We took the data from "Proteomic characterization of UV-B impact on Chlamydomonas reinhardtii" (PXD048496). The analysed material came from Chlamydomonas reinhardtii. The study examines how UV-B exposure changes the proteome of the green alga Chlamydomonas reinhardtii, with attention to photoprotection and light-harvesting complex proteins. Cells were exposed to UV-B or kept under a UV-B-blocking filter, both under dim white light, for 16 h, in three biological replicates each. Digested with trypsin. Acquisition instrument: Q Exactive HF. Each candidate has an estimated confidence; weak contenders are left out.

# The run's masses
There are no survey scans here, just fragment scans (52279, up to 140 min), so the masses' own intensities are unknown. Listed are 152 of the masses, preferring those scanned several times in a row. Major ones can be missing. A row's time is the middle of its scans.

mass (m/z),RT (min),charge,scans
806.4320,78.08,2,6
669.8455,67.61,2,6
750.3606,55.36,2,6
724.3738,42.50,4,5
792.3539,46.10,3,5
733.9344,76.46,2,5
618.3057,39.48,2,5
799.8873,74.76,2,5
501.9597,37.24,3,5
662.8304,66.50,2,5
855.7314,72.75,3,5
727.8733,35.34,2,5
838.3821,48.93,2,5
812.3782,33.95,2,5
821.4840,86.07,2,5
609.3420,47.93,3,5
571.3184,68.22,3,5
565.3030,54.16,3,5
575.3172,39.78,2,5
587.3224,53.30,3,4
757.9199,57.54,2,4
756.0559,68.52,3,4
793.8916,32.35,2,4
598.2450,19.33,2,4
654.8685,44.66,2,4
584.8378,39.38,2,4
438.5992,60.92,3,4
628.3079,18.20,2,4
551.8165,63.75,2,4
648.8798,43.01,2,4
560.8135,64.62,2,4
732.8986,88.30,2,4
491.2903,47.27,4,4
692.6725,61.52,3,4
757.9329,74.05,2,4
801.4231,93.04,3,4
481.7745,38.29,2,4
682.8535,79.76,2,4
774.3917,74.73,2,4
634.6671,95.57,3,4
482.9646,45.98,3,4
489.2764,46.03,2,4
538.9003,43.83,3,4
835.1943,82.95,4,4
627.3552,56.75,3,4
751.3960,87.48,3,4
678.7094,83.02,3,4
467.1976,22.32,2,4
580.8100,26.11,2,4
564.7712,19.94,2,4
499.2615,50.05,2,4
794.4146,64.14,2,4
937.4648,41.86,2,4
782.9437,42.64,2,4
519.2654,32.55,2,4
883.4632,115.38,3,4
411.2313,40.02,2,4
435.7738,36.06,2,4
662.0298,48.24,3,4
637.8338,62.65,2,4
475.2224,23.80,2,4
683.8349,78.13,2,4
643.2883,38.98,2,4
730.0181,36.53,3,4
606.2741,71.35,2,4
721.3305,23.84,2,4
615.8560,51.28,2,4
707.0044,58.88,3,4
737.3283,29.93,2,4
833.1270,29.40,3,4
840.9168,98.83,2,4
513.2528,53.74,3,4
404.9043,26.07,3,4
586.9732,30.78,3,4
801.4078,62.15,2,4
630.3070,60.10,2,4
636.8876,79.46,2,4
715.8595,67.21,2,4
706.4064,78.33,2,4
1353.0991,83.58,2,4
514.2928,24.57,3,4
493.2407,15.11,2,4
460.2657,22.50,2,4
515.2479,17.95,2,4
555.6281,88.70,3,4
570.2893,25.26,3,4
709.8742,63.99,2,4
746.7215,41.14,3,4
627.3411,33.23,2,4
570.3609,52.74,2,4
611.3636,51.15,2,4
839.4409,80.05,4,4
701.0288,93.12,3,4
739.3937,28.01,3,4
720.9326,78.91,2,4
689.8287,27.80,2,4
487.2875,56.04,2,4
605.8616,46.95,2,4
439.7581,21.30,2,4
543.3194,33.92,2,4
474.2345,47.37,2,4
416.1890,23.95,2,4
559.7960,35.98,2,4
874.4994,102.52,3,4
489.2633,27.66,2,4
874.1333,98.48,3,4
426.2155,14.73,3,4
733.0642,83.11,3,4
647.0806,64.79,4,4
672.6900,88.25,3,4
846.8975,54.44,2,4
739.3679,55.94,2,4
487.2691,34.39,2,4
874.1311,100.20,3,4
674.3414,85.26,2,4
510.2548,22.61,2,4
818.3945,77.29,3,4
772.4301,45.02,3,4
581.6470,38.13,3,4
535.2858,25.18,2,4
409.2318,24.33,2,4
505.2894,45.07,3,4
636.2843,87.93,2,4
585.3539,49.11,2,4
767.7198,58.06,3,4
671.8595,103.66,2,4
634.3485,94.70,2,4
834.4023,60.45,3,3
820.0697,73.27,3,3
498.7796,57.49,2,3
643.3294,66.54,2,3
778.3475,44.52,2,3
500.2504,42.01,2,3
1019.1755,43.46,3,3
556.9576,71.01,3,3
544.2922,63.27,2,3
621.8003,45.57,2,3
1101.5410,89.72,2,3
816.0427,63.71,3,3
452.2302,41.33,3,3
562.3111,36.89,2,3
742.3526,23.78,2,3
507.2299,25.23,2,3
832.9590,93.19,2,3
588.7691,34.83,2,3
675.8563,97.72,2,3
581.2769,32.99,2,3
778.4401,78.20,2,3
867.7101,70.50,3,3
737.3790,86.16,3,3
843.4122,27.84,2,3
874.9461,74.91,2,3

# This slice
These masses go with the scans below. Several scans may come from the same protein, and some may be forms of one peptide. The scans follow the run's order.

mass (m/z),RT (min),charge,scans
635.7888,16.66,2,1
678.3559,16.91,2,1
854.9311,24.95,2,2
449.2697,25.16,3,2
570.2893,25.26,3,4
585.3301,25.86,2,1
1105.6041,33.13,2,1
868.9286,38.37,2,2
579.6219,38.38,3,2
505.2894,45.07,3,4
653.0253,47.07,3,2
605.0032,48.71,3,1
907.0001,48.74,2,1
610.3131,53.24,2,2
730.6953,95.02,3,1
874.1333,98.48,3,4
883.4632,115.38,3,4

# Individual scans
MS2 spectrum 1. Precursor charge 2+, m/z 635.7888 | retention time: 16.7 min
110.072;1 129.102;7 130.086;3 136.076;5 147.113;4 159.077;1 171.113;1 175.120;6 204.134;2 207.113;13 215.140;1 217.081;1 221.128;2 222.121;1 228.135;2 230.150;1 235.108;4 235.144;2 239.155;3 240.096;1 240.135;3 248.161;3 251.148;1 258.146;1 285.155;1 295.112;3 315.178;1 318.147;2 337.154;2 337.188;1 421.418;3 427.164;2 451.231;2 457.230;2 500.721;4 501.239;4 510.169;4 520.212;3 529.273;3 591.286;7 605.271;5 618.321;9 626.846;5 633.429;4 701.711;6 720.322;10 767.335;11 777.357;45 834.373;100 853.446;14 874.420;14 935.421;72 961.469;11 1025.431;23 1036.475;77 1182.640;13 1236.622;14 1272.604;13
Identified fragments:
y1 175.120
y5 591.286
y6 720.322
y7 777.357
y8 834.373
y9 935.421
y10 1036.475
b2 235.108
b3-18 318.147
a2 207.113
internal TG 159.077
Imm-Y 136.076
Proposed sequence: SFTTGGED(-h2o)GYVR [medium]
From: Eukaryotic translation initiation factor 3 subunit I (CHLRE_03g194400v5, A8IWL4), if the peptide is right

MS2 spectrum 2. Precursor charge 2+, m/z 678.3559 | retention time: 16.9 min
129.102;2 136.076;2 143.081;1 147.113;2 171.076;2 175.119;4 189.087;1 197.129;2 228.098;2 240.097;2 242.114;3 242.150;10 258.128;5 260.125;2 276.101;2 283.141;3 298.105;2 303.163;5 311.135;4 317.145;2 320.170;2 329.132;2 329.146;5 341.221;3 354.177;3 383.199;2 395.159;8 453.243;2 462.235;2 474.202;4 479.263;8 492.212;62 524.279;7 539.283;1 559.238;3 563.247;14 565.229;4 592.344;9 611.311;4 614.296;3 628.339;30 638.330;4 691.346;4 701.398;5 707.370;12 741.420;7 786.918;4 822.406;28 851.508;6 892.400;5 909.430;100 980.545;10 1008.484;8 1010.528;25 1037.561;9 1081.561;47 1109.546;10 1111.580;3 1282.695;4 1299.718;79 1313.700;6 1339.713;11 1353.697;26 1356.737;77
Identified fragments:
y1 147.113
y2 298.105
y3 395.159
y4 492.212
y5 563.247
b2 143.081
b3 242.150
b4 341.221
y1-18 129.102
y4-18 474.202
Proposed sequence: AAVVPGQAVAPPC(triox)K [very low]
From: Chlorophyll a-b binding protein, chloroplastic (LhcI-5, Q75VY6), if the peptide is right

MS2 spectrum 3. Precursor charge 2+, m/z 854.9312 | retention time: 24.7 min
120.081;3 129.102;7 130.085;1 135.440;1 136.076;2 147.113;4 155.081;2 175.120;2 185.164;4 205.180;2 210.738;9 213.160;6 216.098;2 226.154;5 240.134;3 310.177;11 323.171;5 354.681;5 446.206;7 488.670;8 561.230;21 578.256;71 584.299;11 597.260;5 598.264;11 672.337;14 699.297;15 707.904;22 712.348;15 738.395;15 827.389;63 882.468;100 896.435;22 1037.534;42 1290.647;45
Identified fragments:
y1 147.113
y2 310.177
y5 672.337
y7 882.468
b2 226.154
b6 584.299
b8 827.389
b10 1037.534
y1-18 129.102
y1-17 130.085
internal PG 155.081
internal SQ 216.098
Imm-F 120.081
Imm-Y 136.076
Proposed sequence: KPGSVDQDPIFSQYK [fairly high]
From: Chlorophyll a-b binding protein, chloroplastic (LhcI-5, Q75VY6)

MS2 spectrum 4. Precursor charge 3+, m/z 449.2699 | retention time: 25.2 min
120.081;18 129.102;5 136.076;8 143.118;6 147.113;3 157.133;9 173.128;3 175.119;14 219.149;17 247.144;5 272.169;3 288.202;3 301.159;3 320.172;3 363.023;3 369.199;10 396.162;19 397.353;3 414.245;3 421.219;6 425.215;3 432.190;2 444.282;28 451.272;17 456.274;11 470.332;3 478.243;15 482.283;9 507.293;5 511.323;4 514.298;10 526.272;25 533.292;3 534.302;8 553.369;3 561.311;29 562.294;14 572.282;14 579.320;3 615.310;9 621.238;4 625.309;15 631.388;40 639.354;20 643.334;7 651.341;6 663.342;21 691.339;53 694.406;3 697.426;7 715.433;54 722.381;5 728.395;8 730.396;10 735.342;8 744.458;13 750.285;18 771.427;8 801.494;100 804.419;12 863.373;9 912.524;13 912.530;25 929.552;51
Identified fragments:
y1 175.119
y5 631.388
y7 801.494
y8 929.552
b2 247.144
y8-17 912.524
y8-18^2+ 456.274
a2 219.149
Imm-F 120.081
Proposed sequence: FVAVQGITNIKR [high]
From: Aminoacyl-transfer RNA synthetases class-II family profile domain-containing protein (CHLRE_02g142352v5, A0A2K3E417)

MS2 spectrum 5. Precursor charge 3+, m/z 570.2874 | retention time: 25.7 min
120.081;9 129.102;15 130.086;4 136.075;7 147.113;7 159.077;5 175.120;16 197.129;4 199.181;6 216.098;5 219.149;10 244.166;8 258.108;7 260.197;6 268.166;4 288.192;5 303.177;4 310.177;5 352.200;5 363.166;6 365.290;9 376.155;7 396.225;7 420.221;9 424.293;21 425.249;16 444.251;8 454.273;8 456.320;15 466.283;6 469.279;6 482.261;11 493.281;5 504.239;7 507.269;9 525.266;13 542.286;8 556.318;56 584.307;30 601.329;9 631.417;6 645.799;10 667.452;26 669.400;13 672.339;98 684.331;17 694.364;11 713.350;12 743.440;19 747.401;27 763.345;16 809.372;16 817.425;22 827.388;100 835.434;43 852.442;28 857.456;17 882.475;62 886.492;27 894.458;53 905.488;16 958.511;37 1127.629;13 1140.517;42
The same neutral mass as scan 3, in a different charge state. Shared peaks include that scan's b6, b8, y1, y2, y5 and y7.
Identified fragments:
y1 147.113
y2 310.177
y4 525.266
y5 672.339
y7 882.475
b5 469.279
b6 584.307
b8 827.388
y1-18 129.102
y1-17 130.086
b4-18 352.200
b7-18 694.364
b8-18 809.372
internal FSQ 363.166
Imm-F 120.081
Imm-Y 136.075
Proposed sequence: KPGSVDQDPIFSQYK [high]
From: Chlorophyll a-b binding protein, chloroplastic (LhcI-5, Q75VY6)

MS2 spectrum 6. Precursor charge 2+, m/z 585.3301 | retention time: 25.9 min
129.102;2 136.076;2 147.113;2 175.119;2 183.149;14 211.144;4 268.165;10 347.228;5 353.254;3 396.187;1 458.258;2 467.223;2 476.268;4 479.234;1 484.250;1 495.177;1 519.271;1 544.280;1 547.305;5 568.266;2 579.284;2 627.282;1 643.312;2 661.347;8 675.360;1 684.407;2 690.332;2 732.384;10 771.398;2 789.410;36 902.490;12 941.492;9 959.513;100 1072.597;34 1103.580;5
Identified fragments:
y1 147.113
y3 347.228
y4 476.268
y5 547.305
y6 661.347
y7 732.384
y8 789.410
y9 902.490
y10 959.513
y11 1072.597
b2 211.144
b3 268.165
y1-18 129.102
y4-18 458.258
y8-18 771.398
y10-18 941.492
a2 183.149
Proposed sequence: PLGLGANAESLK [high]
From: Chlorophyll a-b binding protein, chloroplastic (LhcI-5, Q75VY6)

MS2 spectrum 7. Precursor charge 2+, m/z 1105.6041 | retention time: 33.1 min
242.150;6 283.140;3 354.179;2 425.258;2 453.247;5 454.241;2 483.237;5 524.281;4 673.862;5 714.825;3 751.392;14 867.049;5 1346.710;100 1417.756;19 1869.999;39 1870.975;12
Identified fragments:
y7 751.392
y13 1417.756
y18 1869.999
b3 242.150
b14 1346.710
b14^2+ 673.862
internal PGQ 283.140
internal PGQA 354.179
internal PGQAV 453.247
internal PPC(cam)K 483.237
internal PGQAVA 524.281
Proposed sequence: AAVVPGQAVAPPC(cam)KIPASVSYK [low]
From: Chlorophyll a-b binding protein, chloroplastic (LhcI-5, Q75VY6), if the peptide is right

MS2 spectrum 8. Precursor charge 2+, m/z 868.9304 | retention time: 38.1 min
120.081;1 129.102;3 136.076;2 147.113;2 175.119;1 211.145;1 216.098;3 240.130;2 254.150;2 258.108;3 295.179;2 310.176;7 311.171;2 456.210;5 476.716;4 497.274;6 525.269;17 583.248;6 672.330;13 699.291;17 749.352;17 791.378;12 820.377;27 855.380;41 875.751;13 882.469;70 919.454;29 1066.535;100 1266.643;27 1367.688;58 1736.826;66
Relative to scan 3, this peptide measures about 28.00 Da heavier. Recurring here: that scan's y1, y2, y5 and y7. Shifted by that mass: that scan's b2 to 254.150, b8 to 855.380.
Identified fragments:
y1 147.113
y2 310.176
y4 525.269
y5 672.330
y7 882.469
b2 254.150
b3 311.171
b5 497.274
b8 855.380
b9^2+ 476.716
a1 129.102
internal PGSVD 456.210
Imm-F 120.081
Imm-Y 136.076
Proposed sequence: (fo)-KPGSVDQDPIFSQYK [low]; else K(fo)PGSVDQDPIFSQYK [very low]
From: Chlorophyll a-b binding protein, chloroplastic (LhcI-5, Q75VY6), if the peptide is right

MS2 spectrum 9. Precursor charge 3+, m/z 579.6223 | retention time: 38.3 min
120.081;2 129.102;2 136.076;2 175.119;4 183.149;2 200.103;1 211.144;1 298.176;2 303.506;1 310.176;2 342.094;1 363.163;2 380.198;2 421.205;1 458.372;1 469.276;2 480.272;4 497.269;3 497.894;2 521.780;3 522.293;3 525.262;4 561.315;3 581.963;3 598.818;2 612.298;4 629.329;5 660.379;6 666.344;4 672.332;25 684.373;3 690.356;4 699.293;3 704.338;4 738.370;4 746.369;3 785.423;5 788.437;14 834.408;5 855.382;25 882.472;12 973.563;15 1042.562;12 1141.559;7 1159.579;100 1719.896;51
Against scan 3, the neutral mass is about 28.00 Da heavier. Shared peaks include scan 3's y2, y5 and y7. Shifted by that mass: scan 3's b6 to 612.298, b8 to 855.382.
Identified fragments:
y2 310.176
y4 525.262
y5 672.332
y6 785.423
y7 882.472
b5 497.269
b6 612.298
b8 855.382
y3-17 421.205
b4-18 380.198
a1 129.102
a5 469.276
internal FSQ 363.163
Imm-F 120.081
Imm-Y 136.076
Proposed sequence: (fo)-KPGSVDQDPIFSQYK [medium]
From: Chlorophyll a-b binding protein, chloroplastic (LhcI-5, Q75VY6), if the peptide is right

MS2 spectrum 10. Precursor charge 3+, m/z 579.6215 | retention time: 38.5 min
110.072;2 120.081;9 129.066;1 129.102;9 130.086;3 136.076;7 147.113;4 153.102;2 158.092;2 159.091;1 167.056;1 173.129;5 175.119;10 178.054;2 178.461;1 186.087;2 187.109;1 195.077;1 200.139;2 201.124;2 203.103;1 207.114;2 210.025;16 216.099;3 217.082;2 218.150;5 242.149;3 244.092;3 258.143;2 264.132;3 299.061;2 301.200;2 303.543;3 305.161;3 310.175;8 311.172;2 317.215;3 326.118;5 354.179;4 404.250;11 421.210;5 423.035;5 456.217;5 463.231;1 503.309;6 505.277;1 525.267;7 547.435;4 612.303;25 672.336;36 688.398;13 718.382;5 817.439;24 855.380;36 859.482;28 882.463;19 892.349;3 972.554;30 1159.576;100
Against scan 3, this peptide measures about 27.99 Da heavier. Shared peaks include that scan's y1, y2, y5 and y7. Moved by the same mass: that scan's b6 to 612.303, b8 to 855.380.
Identified fragments:
y1 147.113
y2 310.175
y4 525.267
y5 672.336
y7 882.463
b3 311.172
b6 612.303
b8 855.380
y1-17 130.086
y3-17 421.210
a1 129.102
Imm-F 120.081
Imm-Y 136.076
Proposed sequence: (fo)-KPGSVDQDPIFSQYK [medium]
From: Chlorophyll a-b binding protein, chloroplastic (LhcI-5, Q75VY6), if the peptide is right

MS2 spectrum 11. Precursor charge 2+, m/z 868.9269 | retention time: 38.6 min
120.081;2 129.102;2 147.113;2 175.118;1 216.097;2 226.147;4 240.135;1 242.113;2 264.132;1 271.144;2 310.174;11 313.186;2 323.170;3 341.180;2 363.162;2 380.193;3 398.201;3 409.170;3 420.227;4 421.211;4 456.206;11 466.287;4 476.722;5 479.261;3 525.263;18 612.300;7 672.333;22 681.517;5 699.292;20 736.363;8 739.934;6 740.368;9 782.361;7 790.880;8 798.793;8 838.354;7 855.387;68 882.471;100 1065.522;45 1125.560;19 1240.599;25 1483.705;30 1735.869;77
Compared with scan 3, this peptide measures about 27.99 Da heavier. Recurring here: that scan's y1, y2, y5 and y7. Shifted by that mass: scan 3's b6 to 612.300, b8 to 855.387, b10 to 1065.522.
Identified fragments:
y1 147.113
y2 310.174
y4 525.263
y5 672.333
y7 882.471
y9 1125.560
y10 1240.599
y13 1483.705
y14^2+ 790.880
b4 398.201
b6 612.300
b7 740.368
b8 855.387
b9^2+ 476.722
b10 1065.522
y3-18 420.227
y3-17 421.211
y14-17^2+ 782.361
b4-18 380.193
b5-18 479.261
b8-17 838.354
a1 129.102
internal SQ 216.097
internal PGS 242.113
internal PGSV 341.180
internal PGSVD 456.206
internal PIFSQY 736.363
Imm-F 120.081
Proposed sequence: (fo)-KPGSVDQDPIFSQYK [fairly high]
From: Chlorophyll a-b binding protein, chloroplastic (LhcI-5, Q75VY6)

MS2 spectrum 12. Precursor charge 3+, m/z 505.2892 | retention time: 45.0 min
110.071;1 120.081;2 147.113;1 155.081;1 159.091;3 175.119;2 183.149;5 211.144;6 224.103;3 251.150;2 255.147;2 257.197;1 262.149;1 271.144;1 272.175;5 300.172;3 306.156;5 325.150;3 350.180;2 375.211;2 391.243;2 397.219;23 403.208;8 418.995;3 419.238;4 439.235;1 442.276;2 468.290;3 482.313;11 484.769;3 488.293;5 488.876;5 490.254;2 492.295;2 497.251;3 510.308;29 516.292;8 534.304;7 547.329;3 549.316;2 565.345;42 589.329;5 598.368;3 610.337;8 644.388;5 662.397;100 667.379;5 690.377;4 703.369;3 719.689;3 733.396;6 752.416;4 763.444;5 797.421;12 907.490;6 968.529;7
Identified fragments:
y1 147.113
y4 468.290
y5 565.345
y6 662.397
y7 763.444
y9 907.490
b2 211.144
b3 397.219
b4 510.308
b4-18 492.295
b7-18 733.396
a2 183.149
a4 482.313
internal PG 155.081
internal HL 251.150
internal LW-28 272.175
internal LW 300.172
internal PAH 306.156
internal PPAH 403.208
internal PAHL 419.238
internal PPAHL 516.292
Imm-H 110.071
Imm-W 159.091
Proposed sequence: PLWLPGSTPPAHLK [high]
From: Chlorophyll a-b binding protein, chloroplastic (LhcI-5, Q75VY6)

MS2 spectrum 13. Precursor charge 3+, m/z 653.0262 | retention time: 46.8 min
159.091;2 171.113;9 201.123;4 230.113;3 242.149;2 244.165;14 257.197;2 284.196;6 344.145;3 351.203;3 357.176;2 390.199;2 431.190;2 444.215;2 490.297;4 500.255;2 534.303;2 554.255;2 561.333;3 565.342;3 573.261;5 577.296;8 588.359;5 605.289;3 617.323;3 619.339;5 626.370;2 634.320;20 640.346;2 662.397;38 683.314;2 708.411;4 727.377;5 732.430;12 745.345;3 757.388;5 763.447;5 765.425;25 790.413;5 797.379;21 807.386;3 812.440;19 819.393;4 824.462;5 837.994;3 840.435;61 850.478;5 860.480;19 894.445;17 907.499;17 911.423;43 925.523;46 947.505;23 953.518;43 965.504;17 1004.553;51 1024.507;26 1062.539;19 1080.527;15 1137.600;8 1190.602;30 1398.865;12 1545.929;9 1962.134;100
Identified fragments:
y5 565.342
y6 662.397
y7 763.447
y8 850.478
y9 907.499
y10 1004.553
b4 444.215
b7 840.435
b8 953.518
a7 812.440
a8 925.523
Imm-W 159.091
Proposed sequence: (ac)-ASSRPLWLPGSTPPAHLK [very low]
From: Chlorophyll a-b binding protein, chloroplastic (LhcI-5, Q75VY6), if the peptide is right

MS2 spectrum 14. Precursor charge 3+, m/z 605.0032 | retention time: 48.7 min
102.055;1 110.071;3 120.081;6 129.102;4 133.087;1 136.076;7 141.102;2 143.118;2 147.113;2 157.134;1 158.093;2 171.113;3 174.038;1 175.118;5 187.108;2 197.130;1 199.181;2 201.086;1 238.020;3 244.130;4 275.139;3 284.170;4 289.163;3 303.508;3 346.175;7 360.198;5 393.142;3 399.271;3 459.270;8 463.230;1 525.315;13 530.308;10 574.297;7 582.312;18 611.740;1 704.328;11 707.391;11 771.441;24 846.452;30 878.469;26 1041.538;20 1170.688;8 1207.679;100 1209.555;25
Identified fragments:
y1 175.118
y3 289.163
y4 360.198
y5 459.270
y6 530.308
y9 771.441
b2 171.113
y1-17 158.093
a2 143.118
Proposed sequence: AVLSSGASAAAGVGALAVAGGR [fairly high]
From: Aminoacyl-transfer RNA synthetases class-II family profile domain-containing protein (CHLRE_02g142352v5, A0A2K3E417)

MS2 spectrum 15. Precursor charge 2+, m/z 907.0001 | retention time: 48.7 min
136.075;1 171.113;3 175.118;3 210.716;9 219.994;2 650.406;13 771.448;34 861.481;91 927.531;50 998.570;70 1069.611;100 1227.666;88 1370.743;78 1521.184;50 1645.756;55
Same neutral mass as scan 14, at another charge and at about the same time. Shared peaks include that scan's b2, y1 and y9.
Identified fragments:
y1 175.118
y9 771.448
y11 927.531
y12 998.570
y13 1069.611
y15 1227.666
b2 171.113
Proposed sequence: AVLSSGASAAAGVGALAVAGGR [fairly high]
From: Aminoacyl-transfer RNA synthetases class-II family profile domain-containing protein (CHLRE_02g142352v5, A0A2K3E417)

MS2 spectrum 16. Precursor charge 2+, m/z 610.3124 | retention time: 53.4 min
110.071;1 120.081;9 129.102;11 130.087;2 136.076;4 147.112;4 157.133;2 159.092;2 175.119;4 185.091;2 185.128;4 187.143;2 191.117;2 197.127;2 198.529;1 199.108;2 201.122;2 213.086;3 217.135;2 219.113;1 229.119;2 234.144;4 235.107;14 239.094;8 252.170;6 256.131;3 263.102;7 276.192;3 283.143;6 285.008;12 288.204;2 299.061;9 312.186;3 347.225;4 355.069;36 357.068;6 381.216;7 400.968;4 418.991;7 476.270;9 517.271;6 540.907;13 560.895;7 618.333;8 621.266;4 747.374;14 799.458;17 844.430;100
Identified fragments:
y1 175.119
y2 288.204
y5 618.333
y6 747.374
y7 844.430
b2 263.102
a2 235.107
internal AI-28 157.133
internal AI 185.128
Imm-F 120.081
Proposed sequence: DFLPEQMAIR [high]
From: Aminoacyl-transfer RNA synthetases class-II family profile domain-containing protein (CHLRE_02g142352v5, A0A2K3E417)

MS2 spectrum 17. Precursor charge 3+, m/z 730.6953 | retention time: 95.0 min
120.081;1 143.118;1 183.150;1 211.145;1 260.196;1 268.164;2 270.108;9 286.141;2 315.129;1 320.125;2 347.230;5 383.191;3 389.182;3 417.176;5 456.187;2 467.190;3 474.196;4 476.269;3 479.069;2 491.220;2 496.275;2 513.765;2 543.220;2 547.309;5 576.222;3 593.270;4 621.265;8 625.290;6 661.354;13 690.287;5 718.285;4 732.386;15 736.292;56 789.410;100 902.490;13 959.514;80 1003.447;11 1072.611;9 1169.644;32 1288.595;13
Relative to scan 6, the neutral mass is about 1020.42 Da heavier. The peaks in common include scan 6's y4, y5, y6, y7, y8, y9, y10 and y11. Shifted by that mass: scan 6's b3 to 1288.595 (b13 here).
Identified fragments:
y2 260.196
y3 347.230
y4 476.269
y5 547.309
y6 661.354
y7 732.386
y8 789.410
y9 902.490
y10 959.514
y11 1072.611
y12 1169.644
b3 286.141
b4 383.191
b13 1288.595
internal LP-28 183.150
internal LP 211.145
internal LPG 268.164
internal PGD 270.108
internal NAE 315.129
internal GDF 320.125
internal PGDF 417.176
internal DFGF 467.190
internal PGDFG 474.196
internal PGDFGF 621.265
Imm-F 120.081
Proposed sequence: GDLPGDFGFDPLGLGANAESLK [high]
From: Chlorophyll a-b binding protein, chloroplastic (LhcI-5, Q75VY6)

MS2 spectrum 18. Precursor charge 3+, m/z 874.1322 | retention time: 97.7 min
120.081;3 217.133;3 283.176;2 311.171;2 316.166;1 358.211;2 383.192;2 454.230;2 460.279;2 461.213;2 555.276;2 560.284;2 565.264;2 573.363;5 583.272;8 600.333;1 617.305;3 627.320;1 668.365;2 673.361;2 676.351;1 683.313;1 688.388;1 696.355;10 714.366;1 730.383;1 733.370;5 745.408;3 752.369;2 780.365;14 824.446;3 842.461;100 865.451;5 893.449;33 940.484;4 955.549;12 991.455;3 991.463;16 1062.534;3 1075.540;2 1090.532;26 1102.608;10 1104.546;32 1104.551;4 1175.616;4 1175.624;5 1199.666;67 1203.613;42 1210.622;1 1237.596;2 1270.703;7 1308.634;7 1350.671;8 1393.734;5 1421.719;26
Identified fragments:
y4 460.279
y5 573.363
y6 688.388
y7 745.408
y8 842.461
y9 955.549
y10 1102.608
y11 1199.666
y11^2+ 600.333
y12 1270.703
b6 673.361
b7 730.383
b8 893.449
b11 1104.546
b12 1203.613
b13 1350.671
b14 1421.719
y8-18 824.446
a8 865.451
a12 1175.616
internal PGGV 311.171
internal FAP 316.166
internal PFI 358.211
internal IPGD 383.192
internal PGDLA 454.230
internal PPHE 461.213
internal PPHEV 560.284
internal PGDLAE 583.272
internal PPHEVG 617.305
internal PHEVGY 683.313
Imm-F 120.081
Proposed sequence: LPPHEVGYPGGVFAPFIPGDLAELK [high]
From: Chlorophyll a-b binding protein, chloroplastic (LhcI-5, Q75VY6)

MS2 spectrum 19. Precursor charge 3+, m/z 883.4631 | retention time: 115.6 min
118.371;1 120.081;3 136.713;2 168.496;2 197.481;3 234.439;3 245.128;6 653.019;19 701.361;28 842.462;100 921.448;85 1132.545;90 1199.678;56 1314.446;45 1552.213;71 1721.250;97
Identified fragments:
y8 842.462
y11 1199.678
b6 701.361
b8 921.448
b11 1132.545
internal PF 245.128
Imm-F 120.081
Proposed sequence: (fo)-LPPHEVGYPGGVFAPFIPGDLAELK [very low]
From: Chlorophyll a-b binding protein, chloroplastic (LhcI-5, Q75VY6), if the peptide is right

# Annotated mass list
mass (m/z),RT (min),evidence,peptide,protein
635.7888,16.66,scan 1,SFTTGGED(-h2o)GYVR (uncertain),"Eukaryotic translation initiation factor 3 subunit I (A8IWL4), if the peptide is right"
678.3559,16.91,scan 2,AAVVPGQAVAPPC(triox)K (only a guess),"LhcI-5, if the peptide is right"
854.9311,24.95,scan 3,KPGSVDQDPIFSQYK,LhcI-5
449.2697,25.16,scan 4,FVAVQGITNIKR,Aminoacyl-transfer RNA synthetases class-II family profile domain-containing protein (A0A2K3E417)
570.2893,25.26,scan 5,KPGSVDQDPIFSQYK,LhcI-5
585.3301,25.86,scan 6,PLGLGANAESLK,LhcI-5
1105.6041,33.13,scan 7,AAVVPGQAVAPPC(cam)KIPASVSYK (uncertain),"LhcI-5, if the peptide is right"
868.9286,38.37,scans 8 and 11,(fo)-KPGSVDQDPIFSQYK,LhcI-5
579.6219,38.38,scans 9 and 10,(fo)-KPGSVDQDPIFSQYK (uncertain),"LhcI-5, if the peptide is right"
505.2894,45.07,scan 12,PLWLPGSTPPAHLK,LhcI-5
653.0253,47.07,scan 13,(ac)-ASSRPLWLPGSTPPAHLK (only a guess),"LhcI-5, if the peptide is right"
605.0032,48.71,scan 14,AVLSSGASAAAGVGALAVAGGR,Aminoacyl-transfer RNA synthetases class-II family profile domain-containing protein (A0A2K3E417)
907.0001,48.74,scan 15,AVLSSGASAAAGVGALAVAGGR,Aminoacyl-transfer RNA synthetases class-II family profile domain-containing protein (A0A2K3E417)
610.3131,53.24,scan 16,DFLPEQMAIR,Aminoacyl-transfer RNA synthetases class-II family profile domain-containing protein (A0A2K3E417)
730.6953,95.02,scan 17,GDLPGDFGFDPLGLGANAESLK,LhcI-5
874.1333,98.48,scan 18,LPPHEVGYPGGVFAPFIPGDLAELK,LhcI-5
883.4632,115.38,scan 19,(fo)-LPPHEVGYPGGVFAPFIPGDLAELK (only a guess),"LhcI-5, if the peptide is right"

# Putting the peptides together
- Scans 3, 5, 6, 11, 12, 17 and 18: 5 peptides of Chlorophyll a-b binding protein, chloroplastic (LhcI-5, Q75VY6). These scans cover residues 30-65 and 134-173 of its 257 residues. Scans 2, 7, 8, 9, 10, 13 and 19 may belong here too.
- Scans 4, 14, 15 and 16: 3 peptides of Aminoacyl-transfer RNA synthetases class-II family profile domain-containing protein (CHLRE_02g142352v5, A0A2K3E417). These scans cover residues 187-208, 578-587 and 652-663 of its 912 residues.